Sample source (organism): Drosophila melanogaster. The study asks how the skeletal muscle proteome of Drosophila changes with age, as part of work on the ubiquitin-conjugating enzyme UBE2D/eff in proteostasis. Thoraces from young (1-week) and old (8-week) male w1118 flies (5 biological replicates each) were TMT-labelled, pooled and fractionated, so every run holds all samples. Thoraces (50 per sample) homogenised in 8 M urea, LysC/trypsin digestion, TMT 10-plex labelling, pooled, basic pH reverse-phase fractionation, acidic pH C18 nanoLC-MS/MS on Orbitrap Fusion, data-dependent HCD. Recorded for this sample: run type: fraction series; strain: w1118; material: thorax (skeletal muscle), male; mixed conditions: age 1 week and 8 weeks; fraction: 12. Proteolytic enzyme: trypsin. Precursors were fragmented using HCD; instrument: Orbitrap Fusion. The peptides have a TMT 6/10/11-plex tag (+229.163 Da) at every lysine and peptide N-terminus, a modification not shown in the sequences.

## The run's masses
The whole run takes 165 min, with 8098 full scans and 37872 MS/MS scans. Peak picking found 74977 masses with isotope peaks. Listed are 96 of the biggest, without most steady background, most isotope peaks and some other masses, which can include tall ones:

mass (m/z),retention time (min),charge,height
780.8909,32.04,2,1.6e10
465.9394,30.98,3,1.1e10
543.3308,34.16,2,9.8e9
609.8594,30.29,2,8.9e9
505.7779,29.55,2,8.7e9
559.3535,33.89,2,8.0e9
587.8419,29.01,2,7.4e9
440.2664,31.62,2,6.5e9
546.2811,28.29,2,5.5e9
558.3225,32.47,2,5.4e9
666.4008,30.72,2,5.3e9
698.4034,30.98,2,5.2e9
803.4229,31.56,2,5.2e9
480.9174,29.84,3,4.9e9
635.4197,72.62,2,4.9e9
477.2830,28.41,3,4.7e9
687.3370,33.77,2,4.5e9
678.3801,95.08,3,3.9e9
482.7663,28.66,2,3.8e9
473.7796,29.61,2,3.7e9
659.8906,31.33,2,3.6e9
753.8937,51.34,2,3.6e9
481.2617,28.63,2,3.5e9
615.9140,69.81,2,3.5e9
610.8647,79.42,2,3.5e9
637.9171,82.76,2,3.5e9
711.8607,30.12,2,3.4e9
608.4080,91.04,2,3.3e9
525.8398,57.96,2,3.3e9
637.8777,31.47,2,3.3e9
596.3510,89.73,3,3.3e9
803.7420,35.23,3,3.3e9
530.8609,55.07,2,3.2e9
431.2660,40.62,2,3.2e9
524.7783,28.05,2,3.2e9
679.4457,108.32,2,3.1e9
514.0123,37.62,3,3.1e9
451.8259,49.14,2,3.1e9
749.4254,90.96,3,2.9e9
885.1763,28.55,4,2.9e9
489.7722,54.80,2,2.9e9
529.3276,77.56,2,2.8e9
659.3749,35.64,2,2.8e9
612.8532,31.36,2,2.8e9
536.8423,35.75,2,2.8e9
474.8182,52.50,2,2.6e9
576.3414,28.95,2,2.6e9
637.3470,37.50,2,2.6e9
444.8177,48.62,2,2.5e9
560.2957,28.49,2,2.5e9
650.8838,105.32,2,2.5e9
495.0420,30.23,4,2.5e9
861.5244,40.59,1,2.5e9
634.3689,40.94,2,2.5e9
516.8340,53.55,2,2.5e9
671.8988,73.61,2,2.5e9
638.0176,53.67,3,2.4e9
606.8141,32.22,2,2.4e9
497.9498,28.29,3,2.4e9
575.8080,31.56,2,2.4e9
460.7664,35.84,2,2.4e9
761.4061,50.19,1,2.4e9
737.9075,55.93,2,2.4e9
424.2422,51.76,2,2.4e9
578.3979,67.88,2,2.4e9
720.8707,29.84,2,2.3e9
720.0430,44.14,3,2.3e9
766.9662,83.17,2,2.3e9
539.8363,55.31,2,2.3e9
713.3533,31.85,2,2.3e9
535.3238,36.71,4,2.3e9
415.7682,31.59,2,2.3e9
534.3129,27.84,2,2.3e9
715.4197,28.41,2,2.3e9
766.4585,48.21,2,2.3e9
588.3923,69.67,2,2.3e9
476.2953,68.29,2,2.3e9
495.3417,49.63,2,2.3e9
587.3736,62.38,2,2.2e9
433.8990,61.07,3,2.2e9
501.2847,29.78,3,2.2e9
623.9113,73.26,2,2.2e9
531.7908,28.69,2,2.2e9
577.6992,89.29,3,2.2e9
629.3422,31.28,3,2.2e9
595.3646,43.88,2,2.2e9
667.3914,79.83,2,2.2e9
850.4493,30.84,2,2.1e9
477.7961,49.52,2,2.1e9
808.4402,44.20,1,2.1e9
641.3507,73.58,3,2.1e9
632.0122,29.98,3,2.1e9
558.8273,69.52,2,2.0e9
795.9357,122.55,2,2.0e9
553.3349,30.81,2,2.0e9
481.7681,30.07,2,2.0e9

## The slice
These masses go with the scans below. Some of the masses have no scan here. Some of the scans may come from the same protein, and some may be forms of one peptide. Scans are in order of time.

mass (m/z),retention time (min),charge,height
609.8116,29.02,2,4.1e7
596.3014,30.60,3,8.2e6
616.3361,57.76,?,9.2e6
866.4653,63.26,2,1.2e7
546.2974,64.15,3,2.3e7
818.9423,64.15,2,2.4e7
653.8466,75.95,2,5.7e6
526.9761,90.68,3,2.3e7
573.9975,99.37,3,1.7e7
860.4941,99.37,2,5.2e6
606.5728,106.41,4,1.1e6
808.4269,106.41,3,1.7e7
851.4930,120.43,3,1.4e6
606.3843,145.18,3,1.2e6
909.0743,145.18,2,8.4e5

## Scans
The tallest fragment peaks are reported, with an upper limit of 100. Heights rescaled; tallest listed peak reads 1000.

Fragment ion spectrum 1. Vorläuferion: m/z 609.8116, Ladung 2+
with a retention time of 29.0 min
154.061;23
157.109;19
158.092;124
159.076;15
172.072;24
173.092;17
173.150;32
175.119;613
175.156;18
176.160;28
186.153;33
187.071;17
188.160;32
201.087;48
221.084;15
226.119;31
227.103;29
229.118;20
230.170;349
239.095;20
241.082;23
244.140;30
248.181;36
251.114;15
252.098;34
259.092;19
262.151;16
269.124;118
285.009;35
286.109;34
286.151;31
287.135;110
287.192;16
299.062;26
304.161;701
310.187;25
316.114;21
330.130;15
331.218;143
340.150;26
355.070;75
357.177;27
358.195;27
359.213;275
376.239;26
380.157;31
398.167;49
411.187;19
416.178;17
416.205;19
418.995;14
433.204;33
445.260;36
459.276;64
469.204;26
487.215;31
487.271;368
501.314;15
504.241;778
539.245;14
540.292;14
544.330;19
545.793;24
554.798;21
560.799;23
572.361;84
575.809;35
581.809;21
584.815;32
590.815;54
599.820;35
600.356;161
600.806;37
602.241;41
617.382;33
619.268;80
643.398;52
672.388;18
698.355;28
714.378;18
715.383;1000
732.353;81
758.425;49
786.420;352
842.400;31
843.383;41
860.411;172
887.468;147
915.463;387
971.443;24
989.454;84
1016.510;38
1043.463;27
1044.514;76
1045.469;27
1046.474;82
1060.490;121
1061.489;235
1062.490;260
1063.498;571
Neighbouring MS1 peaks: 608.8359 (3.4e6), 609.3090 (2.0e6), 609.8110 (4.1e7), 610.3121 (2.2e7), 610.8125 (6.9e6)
Fragment ions: 157.109 [y1-H2O] | 158.092 [y1-NH3] | 159.076 [internal DA-CO] | 173.092 [internal AE-CO] | 175.119 [y1] | 187.071 [internal DA] | 201.087 [internal AE] | 229.118 [internal LD] | 230.170 [intact tag] | 241.082 [internal EE-H2O] | 259.092 [internal EE] | 286.151 [y2-H2O] | 287.135 [y2-NH3] | 304.161 [y2] | 316.114 [internal DAE] | 330.130 [internal AEE] | 331.218 [a1] | 357.177 [internal QLD] | 359.213 [b1] | 416.178 [y3-NH3] | 433.204 [y3] | 459.276 [a2] | 487.215 [y4-NH3] | 487.271 [b2] | 504.241 [y4] | 572.361 [a3] | 600.356 [b3] | 600.806 [precursor-H2O^2+] | 602.241 [y5-NH3] | 619.268 [y5] | 698.355 [b4-NH3] | 715.383 [b4] | 732.353 [y6] | 758.425 [a5] | 786.420 [b5] | 842.400 [y7-H2O] | 843.383 [y7-NH3] | 860.411 [y7] | 887.468 [a6] | 915.463 [b6] | 1016.510 [a7] | 1044.514 [b7]
Putative peptide: EQLDAEER
Posterior probability: 0.99

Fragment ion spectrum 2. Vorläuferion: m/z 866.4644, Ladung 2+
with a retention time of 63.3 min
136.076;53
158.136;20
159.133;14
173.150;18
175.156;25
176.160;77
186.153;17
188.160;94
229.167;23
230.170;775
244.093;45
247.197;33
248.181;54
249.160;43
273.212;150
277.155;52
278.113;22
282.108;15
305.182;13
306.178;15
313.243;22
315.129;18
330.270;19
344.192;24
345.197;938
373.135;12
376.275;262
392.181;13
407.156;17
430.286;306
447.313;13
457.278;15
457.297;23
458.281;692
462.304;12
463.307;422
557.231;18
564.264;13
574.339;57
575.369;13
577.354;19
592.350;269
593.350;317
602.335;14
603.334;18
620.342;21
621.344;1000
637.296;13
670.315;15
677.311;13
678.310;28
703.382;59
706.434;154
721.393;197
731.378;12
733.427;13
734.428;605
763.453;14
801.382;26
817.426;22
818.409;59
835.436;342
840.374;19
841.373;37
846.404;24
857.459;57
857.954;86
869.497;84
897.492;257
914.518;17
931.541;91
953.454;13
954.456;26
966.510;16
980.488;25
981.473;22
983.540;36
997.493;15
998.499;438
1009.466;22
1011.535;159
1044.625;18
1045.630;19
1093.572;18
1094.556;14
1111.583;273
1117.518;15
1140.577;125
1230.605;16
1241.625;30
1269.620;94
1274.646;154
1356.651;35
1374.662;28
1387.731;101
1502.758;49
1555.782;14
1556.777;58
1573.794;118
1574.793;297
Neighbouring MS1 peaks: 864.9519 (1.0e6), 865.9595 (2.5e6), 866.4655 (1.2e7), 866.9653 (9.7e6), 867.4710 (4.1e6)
Fragment ions: 136.076 [immonium Y] | 230.170 [intact tag] | 244.093 [internal NE] | 249.160 [internal LY-CO] | 277.155 [internal LY] | 278.113 [internal YN] | 345.197 [b1] | 373.135 [internal NEE] | 376.275 [y1] | 407.156 [internal YNE] | 430.286 [a2] | 458.281 [b2] | 463.307 [y2] | 574.339 [y3-H2O] | 592.350 [y3] | 593.350 [a3] | 603.334 [b3-H2O] | 621.344 [b3] | 703.382 [y4-H2O] | 706.434 [a4] | 721.393 [y4] | 734.428 [b4] | 817.426 [y5-H2O] | 818.409 [y5-NH3] | 835.436 [y5] | 857.459 [precursor-H2O^2+] | 857.954 [precursor-NH3^2+] | 869.497 [a5] | 897.492 [b5] | 980.488 [y6-H2O] | 981.473 [y6-NH3] | 983.540 [a6] | 998.499 [y6] | 1011.535 [b6] | 1093.572 [y7-H2O] | 1094.556 [y7-NH3] | 1111.583 [y7] | 1140.577 [b7] | 1241.625 [a8] | 1269.620 [b8] | 1274.646 [y8] | 1356.651 [b9] | 1387.731 [y9]
Putative peptide: DLYLYNEESK
Posterior probability: 0.99

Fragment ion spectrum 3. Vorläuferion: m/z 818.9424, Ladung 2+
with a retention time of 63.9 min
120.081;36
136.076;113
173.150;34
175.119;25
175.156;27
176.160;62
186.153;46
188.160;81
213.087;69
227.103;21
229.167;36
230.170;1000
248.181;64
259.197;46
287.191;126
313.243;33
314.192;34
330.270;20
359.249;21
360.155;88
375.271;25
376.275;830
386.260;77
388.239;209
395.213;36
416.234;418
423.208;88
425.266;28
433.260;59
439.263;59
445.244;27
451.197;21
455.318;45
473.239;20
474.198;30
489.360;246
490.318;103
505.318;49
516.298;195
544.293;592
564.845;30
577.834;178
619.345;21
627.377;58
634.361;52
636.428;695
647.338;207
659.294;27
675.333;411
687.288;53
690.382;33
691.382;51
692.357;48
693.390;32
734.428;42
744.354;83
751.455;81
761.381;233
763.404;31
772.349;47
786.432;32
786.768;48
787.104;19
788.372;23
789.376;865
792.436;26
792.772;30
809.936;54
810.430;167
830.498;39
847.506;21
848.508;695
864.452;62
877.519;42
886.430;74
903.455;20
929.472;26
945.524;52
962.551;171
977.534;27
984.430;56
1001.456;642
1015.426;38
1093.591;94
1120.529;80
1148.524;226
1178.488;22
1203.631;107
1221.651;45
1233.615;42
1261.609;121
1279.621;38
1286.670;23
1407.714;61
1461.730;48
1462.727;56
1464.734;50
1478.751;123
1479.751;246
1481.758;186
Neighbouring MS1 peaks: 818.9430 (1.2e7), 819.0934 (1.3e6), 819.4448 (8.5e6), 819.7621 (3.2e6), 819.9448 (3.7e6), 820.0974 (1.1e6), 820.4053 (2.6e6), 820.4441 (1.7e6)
Fragment ions: 120.081 [immonium F] | 213.087 [internal PD] | 230.170 [intact tag] | 259.197 [a1] | 287.191 [b1] | 359.249 [y1-NH3] | 360.155 [internal PDF] | 376.275 [y1] | 388.239 [a2] | 416.234 [b2] | 473.239 [internal PDFI] | 474.198 [internal NPDF] | 489.360 [y2] | 516.298 [a3] | 544.293 [b3] | 636.428 [y3] | 647.338 [a4] | 675.333 [b4] | 734.428 [y4-NH3] | 751.455 [y4] | 761.381 [a5] | 772.349 [b5-NH3] | 789.376 [b5] | 809.936 [precursor-H2O^2+] | 810.430 [precursor-NH3^2+] | 830.498 [y5-H2O] | 848.508 [y5] | 886.430 [b6] | 945.524 [y6-NH3] | 962.551 [y6] | 984.430 [b7-NH3] | 1001.456 [b7] | 1093.591 [y7] | 1120.529 [a8] | 1148.524 [b8] | 1203.631 [y8-H2O] | 1221.651 [y8] | 1233.615 [a9] | 1261.609 [b9]
Putative peptide: GEQMNPDFIK
Posterior probability: 0.99

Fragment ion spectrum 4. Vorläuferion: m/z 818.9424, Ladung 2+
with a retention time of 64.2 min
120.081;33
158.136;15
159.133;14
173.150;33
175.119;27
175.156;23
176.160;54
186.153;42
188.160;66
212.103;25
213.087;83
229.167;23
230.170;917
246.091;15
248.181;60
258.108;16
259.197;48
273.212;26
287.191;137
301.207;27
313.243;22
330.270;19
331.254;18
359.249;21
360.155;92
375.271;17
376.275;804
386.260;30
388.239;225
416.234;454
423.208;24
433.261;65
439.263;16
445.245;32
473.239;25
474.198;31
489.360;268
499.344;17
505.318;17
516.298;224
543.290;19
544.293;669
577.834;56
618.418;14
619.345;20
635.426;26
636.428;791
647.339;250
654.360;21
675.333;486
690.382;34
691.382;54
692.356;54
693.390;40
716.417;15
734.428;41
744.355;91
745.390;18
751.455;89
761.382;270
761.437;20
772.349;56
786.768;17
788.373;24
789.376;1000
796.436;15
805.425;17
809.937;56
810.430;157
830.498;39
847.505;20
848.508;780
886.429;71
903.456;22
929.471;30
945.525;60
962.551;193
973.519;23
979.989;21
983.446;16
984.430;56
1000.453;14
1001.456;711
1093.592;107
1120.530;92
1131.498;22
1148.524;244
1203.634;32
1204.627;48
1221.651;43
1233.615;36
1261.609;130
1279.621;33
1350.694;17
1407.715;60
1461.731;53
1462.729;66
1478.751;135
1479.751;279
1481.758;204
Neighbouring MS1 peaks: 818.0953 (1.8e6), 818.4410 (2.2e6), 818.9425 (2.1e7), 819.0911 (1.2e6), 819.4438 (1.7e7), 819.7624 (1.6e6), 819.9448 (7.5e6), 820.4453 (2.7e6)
The same precursor as scan 3 and at about the same time. The peaks in common include that scan's y1, y2, y3, y4, y5, y6, y7 and y8.
Fragment ions: 120.081 [immonium F] | 212.103 [internal NP] | 213.087 [internal PD] | 230.170 [intact tag] | 246.091 [internal MN] | 258.108 [internal EQ] | 259.197 [a1] | 287.191 [b1] | 359.249 [y1-NH3] | 360.155 [internal PDF] | 376.275 [y1] | 388.239 [a2] | 416.234 [b2] | 473.239 [internal PDFI] | 474.198 [internal NPDF] | 489.360 [y2] | 516.298 [a3] | 544.293 [b3] | 618.418 [y3-H2O] | 636.428 [y3] | 647.339 [a4] | 675.333 [b4] | 734.428 [y4-NH3] | 751.455 [y4] | 761.382 [a5] | 772.349 [b5-NH3] | 789.376 [b5] | 809.937 [precursor-H2O^2+] | 810.430 [precursor-NH3^2+] | 830.498 [y5-H2O] | 848.508 [y5] | 886.429 [b6] | 945.525 [y6-NH3] | 962.551 [y6] | 983.446 [b7-H2O] | 984.430 [b7-NH3] | 1001.456 [b7] | 1093.592 [y7] | 1120.530 [a8] | 1131.498 [b8-NH3] | 1148.524 [b8] | 1203.634 [y8-H2O] | 1204.627 [y8-NH3] | 1221.651 [y8] | 1233.615 [a9] | 1261.609 [b9] | 1350.694 [y9]
Putative peptide: GEQMNPDFIK
Posterior probability: 0.99

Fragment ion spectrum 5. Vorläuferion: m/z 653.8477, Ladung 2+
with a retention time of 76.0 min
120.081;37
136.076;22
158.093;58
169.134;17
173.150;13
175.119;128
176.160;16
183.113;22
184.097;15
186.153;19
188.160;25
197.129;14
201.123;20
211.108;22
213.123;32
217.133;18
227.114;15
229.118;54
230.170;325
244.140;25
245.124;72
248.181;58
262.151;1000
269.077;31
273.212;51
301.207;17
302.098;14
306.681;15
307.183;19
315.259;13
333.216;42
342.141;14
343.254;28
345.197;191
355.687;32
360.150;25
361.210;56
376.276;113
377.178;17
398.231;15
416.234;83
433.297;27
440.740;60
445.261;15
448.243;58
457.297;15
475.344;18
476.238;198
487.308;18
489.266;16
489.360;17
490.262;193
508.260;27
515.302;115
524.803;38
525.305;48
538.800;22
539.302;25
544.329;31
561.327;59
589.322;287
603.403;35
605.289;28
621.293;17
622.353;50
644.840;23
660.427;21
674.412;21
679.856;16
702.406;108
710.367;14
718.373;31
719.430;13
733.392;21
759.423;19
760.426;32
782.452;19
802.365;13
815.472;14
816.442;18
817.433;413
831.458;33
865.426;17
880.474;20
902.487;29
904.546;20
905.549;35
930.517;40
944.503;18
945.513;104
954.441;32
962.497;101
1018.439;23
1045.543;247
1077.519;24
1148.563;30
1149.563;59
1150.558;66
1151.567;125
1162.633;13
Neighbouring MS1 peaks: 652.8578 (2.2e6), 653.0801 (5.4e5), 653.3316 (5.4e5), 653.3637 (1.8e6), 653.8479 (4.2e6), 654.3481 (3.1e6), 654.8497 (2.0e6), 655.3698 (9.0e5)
Fragment ions: 158.093 [y1-NH3] | 175.119 [y1] | 201.123 [internal ID-CO] | 229.118 [internal ID] | 230.170 [intact tag] | 244.140 [y2-H2O] | 245.124 [y2-NH3] | 262.151 [y2] | 345.197 [b1] | 360.150 [y3-NH3] | 377.178 [y3] | 416.234 [y7^2+] | 448.243 [a2] | 476.238 [b2] | 490.262 [y4] | 561.327 [a3] | 589.322 [b3] | 605.289 [y5] | 644.840 [precursor-H2O^2+] | 674.412 [a4] | 702.406 [b4] | 718.373 [y6] | 817.433 [b5] | 831.458 [y7] | 930.517 [b6] | 962.497 [y8] | 1045.543 [b7]
Putative peptide: DMLIDLDSR
Posterior probability: 0.99

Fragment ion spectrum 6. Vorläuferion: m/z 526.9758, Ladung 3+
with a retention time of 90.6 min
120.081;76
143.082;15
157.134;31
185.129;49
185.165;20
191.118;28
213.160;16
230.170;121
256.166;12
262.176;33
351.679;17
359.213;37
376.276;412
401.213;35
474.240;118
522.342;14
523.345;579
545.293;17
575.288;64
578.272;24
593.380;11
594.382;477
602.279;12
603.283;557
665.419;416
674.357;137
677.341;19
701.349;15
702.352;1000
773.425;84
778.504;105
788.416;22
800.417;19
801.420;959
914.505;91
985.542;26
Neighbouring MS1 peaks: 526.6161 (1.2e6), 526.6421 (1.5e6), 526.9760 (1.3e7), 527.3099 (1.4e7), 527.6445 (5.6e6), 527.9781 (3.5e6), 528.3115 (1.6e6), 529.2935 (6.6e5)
Fragment ions: none made
Putative peptide: unidentified

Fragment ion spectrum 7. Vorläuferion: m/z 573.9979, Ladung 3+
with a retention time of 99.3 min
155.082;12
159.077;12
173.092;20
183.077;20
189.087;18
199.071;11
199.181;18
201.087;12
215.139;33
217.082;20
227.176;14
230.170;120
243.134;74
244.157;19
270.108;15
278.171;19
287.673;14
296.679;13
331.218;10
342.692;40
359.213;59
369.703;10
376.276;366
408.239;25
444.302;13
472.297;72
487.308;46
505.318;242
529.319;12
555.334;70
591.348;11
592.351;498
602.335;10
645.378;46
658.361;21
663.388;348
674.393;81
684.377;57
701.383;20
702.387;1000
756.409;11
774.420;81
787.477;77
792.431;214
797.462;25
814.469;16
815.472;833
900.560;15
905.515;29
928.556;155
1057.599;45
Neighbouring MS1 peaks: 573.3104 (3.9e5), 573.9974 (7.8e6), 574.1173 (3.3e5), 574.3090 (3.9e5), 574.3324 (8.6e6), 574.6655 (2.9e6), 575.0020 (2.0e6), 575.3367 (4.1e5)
Fragment ions: 159.077 [internal AS] | 173.092 [internal EA-CO] | 183.077 [internal EA-H2O] | 189.087 [internal SE-CO] | 199.071 [internal SE-H2O] | 199.181 [internal LL-CO] | 201.087 [internal EA] | 215.139 [internal LT] | 217.082 [internal SE] | 227.176 [internal LL] | 230.170 [intact tag] | 243.134 [internal EL] | 244.157 [y2-H2O^2+] | 287.673 [y3-H2O^2+] | 296.679 [y3^2+] | 331.218 [a1] | 359.213 [b1] | 376.276 [y1] | 444.302 [a2] | 472.297 [b2] | 487.308 [y2-H2O] | 505.318 [y2] | 555.334 [b3-H2O] | 592.351 [y3] | 645.378 [y4-H2O] | 663.388 [y4] | 674.393 [a4] | 684.377 [b4-H2O] | 702.387 [b4] | 774.420 [y5-H2O] | 787.477 [a5] | 792.431 [y5] | 797.462 [b5-H2O] | 815.472 [b5] | 900.560 [a6] | 905.515 [y6] | 928.556 [b6] | 1057.599 [b7]
Putative peptide: ELTELLEASEK
Posterior probability: 0.99

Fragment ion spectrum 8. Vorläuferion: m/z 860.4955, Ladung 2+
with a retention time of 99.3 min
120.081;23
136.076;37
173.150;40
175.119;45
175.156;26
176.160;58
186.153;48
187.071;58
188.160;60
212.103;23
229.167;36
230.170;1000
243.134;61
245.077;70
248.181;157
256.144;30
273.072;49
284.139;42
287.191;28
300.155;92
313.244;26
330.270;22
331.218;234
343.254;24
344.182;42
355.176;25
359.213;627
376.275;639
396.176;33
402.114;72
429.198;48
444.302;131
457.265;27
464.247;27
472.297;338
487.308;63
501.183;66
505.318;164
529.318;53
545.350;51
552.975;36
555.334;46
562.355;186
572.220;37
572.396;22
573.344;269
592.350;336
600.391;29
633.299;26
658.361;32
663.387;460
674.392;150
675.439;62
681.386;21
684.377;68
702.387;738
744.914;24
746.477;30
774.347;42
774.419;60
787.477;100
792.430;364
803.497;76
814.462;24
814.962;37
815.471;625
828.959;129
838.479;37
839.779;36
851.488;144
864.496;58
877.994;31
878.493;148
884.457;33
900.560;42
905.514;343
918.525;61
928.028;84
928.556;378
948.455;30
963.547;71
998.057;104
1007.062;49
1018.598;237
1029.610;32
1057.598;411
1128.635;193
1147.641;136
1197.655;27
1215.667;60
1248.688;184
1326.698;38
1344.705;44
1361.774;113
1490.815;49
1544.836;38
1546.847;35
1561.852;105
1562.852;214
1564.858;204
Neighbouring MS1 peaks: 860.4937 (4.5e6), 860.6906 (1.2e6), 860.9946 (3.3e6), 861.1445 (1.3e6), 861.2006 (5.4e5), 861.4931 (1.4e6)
Same neutral mass as scan 7, in a different charge state and at about the same time. The peaks in common include scan 7's b6, b7, y1, y2, y3, y4, y5 and y6.
Fragment ions: 230.170 [intact tag] | 243.134 [internal EL] | 331.218 [a1] | 344.182 [internal LTE] | 359.213 [b1] | 376.275 [y1] | 444.302 [a2] | 457.265 [internal LTEL] | 472.297 [b2] | 487.308 [y2-H2O] | 505.318 [y2] | 545.350 [a3] | 555.334 [b3-H2O] | 573.344 [b3] | 592.350 [y3] | 663.387 [y4] | 674.392 [a4] | 681.386 [y10^2+] | 684.377 [b4-H2O] | 702.387 [b4] | 774.419 [y5-H2O] | 787.477 [a5] | 792.430 [y5] | 815.471 [b5] | 851.488 [precursor-H2O^2+] | 900.560 [a6] | 905.514 [y6] | 928.556 [b6] | 1018.598 [y7] | 1029.610 [a7] | 1057.598 [b7] | 1128.635 [b8] | 1147.641 [y8] | 1197.655 [b9-H2O] | 1215.667 [b9] | 1248.688 [y9] | 1326.698 [b10-H2O] | 1344.705 [b10] | 1361.774 [y10]
Putative peptide: ELTELLEASEK
Posterior probability: 0.99

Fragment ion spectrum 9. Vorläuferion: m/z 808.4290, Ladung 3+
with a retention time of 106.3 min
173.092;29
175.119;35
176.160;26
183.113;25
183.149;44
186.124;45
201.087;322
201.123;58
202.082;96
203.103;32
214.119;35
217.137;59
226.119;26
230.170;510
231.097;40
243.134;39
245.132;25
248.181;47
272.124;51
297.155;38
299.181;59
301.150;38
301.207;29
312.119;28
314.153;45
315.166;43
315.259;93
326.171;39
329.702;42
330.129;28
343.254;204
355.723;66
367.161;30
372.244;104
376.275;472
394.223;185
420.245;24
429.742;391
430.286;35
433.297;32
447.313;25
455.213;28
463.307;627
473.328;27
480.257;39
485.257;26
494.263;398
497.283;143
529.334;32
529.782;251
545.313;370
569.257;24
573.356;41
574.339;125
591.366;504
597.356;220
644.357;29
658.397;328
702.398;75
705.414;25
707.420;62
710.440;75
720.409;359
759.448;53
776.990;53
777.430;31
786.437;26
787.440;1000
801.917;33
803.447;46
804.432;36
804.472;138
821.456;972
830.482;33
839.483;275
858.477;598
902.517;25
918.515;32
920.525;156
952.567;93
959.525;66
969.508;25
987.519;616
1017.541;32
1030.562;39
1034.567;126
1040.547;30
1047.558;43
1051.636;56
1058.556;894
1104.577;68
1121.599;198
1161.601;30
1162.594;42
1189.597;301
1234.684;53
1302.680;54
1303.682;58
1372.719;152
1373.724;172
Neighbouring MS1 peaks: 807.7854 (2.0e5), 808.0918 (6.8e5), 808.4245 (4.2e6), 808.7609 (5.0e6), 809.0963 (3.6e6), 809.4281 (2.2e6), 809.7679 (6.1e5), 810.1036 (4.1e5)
Fragment ions: 173.092 [internal EA-CO] | 183.113 [internal LS-H2O] | 186.124 [internal NV-CO] | 201.087 [internal EA] | 201.123 [internal LS] | 202.082 [internal SN] | 203.103 [internal TE-CO] | 214.119 [internal NV] | 217.137 [internal ML-CO] | 230.170 [intact tag] | 231.097 [internal TE] | 243.134 [internal LE] | 245.132 [internal ML] | 272.124 [internal AEA] | 297.155 [internal LSN-H2O] | 301.150 [internal SNV] | 312.119 [internal EAE-H2O] | 315.166 [internal LSN] | 315.259 [a1] | 330.129 [internal EAE] | 343.254 [b1] | 376.275 [y1] | 430.286 [b2] | 463.307 [y2] | 545.313 [b3] | 573.356 [y3-H2O] | 574.339 [y3-NH3] | 591.366 [y3] | 658.397 [b4] | 702.398 [y4-H2O] | 720.409 [y4] | 759.448 [a5] | 787.440 [b5] | 803.447 [y5-H2O] | 804.432 [y5-NH3] | 821.456 [y5] | 830.482 [a6] | 858.477 [b6] | 902.517 [y6-H2O] | 920.525 [y6] | 959.525 [a7] | 969.508 [b7-H2O] | 987.519 [b7] | 1017.541 [y7-NH3] | 1030.562 [a8] | 1034.567 [y7] | 1040.547 [b8-H2O] | 1058.556 [b8] | 1104.577 [y8-NH3] | 1121.599 [y8] | 1161.601 [a9] | 1189.597 [b9] | 1234.684 [y9] | 1302.680 [b10] | 1303.682 [b10 M+1]
Putative peptide: ISDLEAEAMLSNVTEQSK
Posterior probability: 0.99

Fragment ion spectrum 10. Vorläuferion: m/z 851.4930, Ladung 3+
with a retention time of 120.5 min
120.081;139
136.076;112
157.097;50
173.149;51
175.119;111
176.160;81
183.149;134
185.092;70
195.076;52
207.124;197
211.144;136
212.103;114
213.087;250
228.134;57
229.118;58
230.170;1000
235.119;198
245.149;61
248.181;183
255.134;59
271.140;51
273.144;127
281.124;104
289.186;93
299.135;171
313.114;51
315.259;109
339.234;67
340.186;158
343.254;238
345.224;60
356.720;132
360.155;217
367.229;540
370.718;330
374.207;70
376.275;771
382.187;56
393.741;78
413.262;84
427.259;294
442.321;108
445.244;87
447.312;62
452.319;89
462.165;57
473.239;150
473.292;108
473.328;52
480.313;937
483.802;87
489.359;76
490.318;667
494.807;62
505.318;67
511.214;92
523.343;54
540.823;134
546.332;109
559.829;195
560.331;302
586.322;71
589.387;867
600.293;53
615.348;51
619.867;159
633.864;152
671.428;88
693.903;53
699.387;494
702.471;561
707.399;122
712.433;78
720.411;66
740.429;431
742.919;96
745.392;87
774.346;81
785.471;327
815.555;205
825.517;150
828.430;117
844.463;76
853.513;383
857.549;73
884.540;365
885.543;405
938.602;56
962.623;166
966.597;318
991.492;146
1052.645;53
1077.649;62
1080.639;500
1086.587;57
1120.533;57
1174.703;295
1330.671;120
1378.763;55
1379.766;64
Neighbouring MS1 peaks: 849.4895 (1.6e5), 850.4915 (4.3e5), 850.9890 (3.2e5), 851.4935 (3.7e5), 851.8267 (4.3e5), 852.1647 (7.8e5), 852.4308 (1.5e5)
Fragment ions: 120.081 [immonium F] | 136.076 [immonium Y] | 157.097 [internal PS-CO] | 183.149 [internal LP-CO] | 185.092 [internal PS] | 211.144 [internal LP] | 212.103 [internal NP] | 213.087 [internal PD] | 228.134 [internal LN] | 230.170 [intact tag] | 281.124 [internal NPS-H2O] | 289.186 [b3^2+] | 299.135 [internal NPS] | 339.234 [a1] | 360.155 [internal PDF] | 367.229 [b1] | 370.718 [b4^2+] | 374.207 [internal LPY] | 376.275 [y1] | 427.259 [b5^2+] | 452.319 [a2] | 473.239 [internal PDFL] | 473.292 [y2-NH3] | 480.313 [b2] | 483.802 [b6^2+] | 490.318 [y2] | 511.214 [internal PSNPD] | 540.823 [b7^2+] | 586.322 [internal PDFLI] | 589.387 [y3] | 702.471 [y4] | 712.433 [a4] | 740.429 [b4] | 815.555 [y5] | 825.517 [a5] | 853.513 [b5] | 938.602 [a6] | 962.623 [y6] | 966.597 [b6] | 1052.645 [a7] | 1077.649 [y7] | 1080.639 [b7] | 1174.703 [y8] | 1378.763 [b10] | 1379.766 [b10 M+1]
Putative peptide: HLPYLLNPSNPDFLIVNK
Posterior probability: 0.99

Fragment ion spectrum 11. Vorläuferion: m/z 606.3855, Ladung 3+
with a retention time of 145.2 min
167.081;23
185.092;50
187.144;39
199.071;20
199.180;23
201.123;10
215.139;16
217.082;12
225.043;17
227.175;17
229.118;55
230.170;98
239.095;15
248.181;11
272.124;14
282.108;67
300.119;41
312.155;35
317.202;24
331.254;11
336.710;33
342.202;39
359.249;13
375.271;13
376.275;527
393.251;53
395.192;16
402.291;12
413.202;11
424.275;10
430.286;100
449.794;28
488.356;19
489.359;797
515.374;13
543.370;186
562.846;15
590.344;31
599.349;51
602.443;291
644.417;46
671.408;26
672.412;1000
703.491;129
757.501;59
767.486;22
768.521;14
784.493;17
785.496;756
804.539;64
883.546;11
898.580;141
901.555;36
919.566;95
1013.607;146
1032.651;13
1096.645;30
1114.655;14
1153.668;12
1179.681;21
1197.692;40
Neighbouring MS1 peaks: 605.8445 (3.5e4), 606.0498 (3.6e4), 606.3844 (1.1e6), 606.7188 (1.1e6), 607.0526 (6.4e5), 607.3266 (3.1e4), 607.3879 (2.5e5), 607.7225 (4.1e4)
Fragment ions: 187.144 [internal TL-CO] | 199.071 [internal DT-H2O] | 199.180 [internal LL-CO] | 201.123 [internal ID-CO] | 215.139 [internal TL] | 217.082 [internal DT] | 227.175 [internal LL] | 229.118 [internal ID] | 230.170 [intact tag] | 317.202 [b1] | 342.202 [internal IID] | 359.249 [y1-NH3] | 376.275 [y1] | 402.291 [a2] | 430.286 [b2] | 489.359 [y2] | 515.374 [a3] | 543.370 [b3] | 602.443 [y3] | 644.417 [a4] | 672.412 [b4] | 703.491 [y4] | 757.501 [a5] | 767.486 [b5-H2O] | 785.496 [b5] | 804.539 [y5] | 898.580 [b6] | 901.555 [y6-H2O] | 919.566 [y6] | 1013.607 [b7] | 1032.651 [y7] | 1096.645 [b8-H2O] | 1114.655 [b8] | 1197.692 [b9-H2O]
Putative peptide: SLLEIIDTTLLK
Posterior probability: 0.99

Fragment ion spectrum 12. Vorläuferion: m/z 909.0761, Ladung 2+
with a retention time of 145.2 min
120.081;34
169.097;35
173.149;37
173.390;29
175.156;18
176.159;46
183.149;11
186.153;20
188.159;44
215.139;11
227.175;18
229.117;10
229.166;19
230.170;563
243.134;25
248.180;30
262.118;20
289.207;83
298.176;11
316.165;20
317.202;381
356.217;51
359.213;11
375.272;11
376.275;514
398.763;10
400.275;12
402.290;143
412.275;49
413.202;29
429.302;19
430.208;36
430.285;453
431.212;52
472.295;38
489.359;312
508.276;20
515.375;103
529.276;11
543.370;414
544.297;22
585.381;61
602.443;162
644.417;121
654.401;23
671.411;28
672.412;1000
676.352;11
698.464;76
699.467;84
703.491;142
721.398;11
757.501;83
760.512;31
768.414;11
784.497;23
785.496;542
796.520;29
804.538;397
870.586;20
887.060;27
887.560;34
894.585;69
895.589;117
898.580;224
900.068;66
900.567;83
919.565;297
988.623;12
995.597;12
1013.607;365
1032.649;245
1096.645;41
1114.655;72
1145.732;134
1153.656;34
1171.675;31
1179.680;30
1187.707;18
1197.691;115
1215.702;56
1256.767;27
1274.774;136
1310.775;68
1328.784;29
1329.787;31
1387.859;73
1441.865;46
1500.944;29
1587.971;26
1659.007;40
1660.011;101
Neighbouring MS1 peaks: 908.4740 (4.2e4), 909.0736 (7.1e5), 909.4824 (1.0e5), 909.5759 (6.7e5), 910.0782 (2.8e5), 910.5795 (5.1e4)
The same neutral mass as scan 11, in a different charge state and at about the same time. The peaks in common include scan 11's b8, y1, y2, y3, y4, y5, y6 and y7.
Fragment ions: 215.139 [internal TL] | 227.175 [internal LL] | 229.117 [internal ID] | 230.170 [intact tag] | 243.134 [internal LE] | 289.207 [a1] | 317.202 [b1] | 356.217 [internal LLE] | 376.275 [y1] | 402.290 [a2] | 412.275 [b2-H2O] | 430.285 [b2] | 431.212 [internal IDTT] | 489.359 [y2] | 515.375 [a3] | 543.370 [b3] | 602.443 [y3] | 644.417 [a4] | 654.401 [b4-H2O] | 672.412 [b4] | 703.491 [y4] | 757.501 [a5] | 785.496 [b5] | 804.538 [y5] | 870.586 [a6] | 898.580 [b6] | 900.068 [precursor-H2O^2+] | 900.567 [precursor-NH3^2+] | 919.565 [y6] | 995.597 [b7-H2O] | 1013.607 [b7] | 1032.649 [y7] | 1096.645 [b8-H2O] | 1114.655 [b8] | 1145.732 [y8] | 1187.707 [a9] | 1197.691 [b9-H2O] | 1215.702 [b9] | 1256.767 [y9-H2O] | 1274.774 [y9] | 1310.775 [b10-H2O] | 1328.784 [b10] | 1329.787 [b10 M+1] | 1387.859 [y10] | 1441.865 [b11] | 1500.944 [y11]
Putative peptide: SLLEIIDTTLLK
Posterior probability: 0.99

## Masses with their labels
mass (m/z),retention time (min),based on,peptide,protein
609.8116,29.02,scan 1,EQLDAEER,mRpS25
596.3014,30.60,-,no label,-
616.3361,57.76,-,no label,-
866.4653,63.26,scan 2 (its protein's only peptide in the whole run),DLYLYNEESK,Lsp1alpha (rests on one peptide)
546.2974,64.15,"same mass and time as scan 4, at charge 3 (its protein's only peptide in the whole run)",GEQMNPDFIK,GstD3 (rests on one peptide)
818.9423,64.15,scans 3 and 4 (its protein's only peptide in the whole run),GEQMNPDFIK,GstD3 (rests on one peptide)
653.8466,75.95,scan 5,DMLIDLDSR,mRpS25
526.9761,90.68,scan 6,no label,-
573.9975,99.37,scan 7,ELTELLEASEK,Mgtor
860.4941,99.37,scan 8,ELTELLEASEK,Mgtor
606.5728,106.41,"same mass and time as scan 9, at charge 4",ISDLEAEAMLSNVTEQSK,Mgtor
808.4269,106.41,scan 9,ISDLEAEAMLSNVTEQSK,Mgtor
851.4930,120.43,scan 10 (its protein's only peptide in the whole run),HLPYLLNPSNPDFLIVNK,Ziz (rests on one peptide)
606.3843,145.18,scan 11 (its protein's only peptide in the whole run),SLLEIIDTTLLK,Vps39 (rests on one peptide)
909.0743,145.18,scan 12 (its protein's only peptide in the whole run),SLLEIIDTTLLK,Vps39 (rests on one peptide)

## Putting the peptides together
- Scans 1 and 5: 2 peptides of Small ribosomal subunit protein mS25 (mRpS25, Q9VY28). These scans cover residues 86-94 and 112-119 of its 167 residues.
- Scans 7, 8 and 9: 2 peptides of Nucleoprotein TPR (Mgtor, A1Z8P9). These scans cover residues 551-561 and 1007-1024 of its 2346 residues.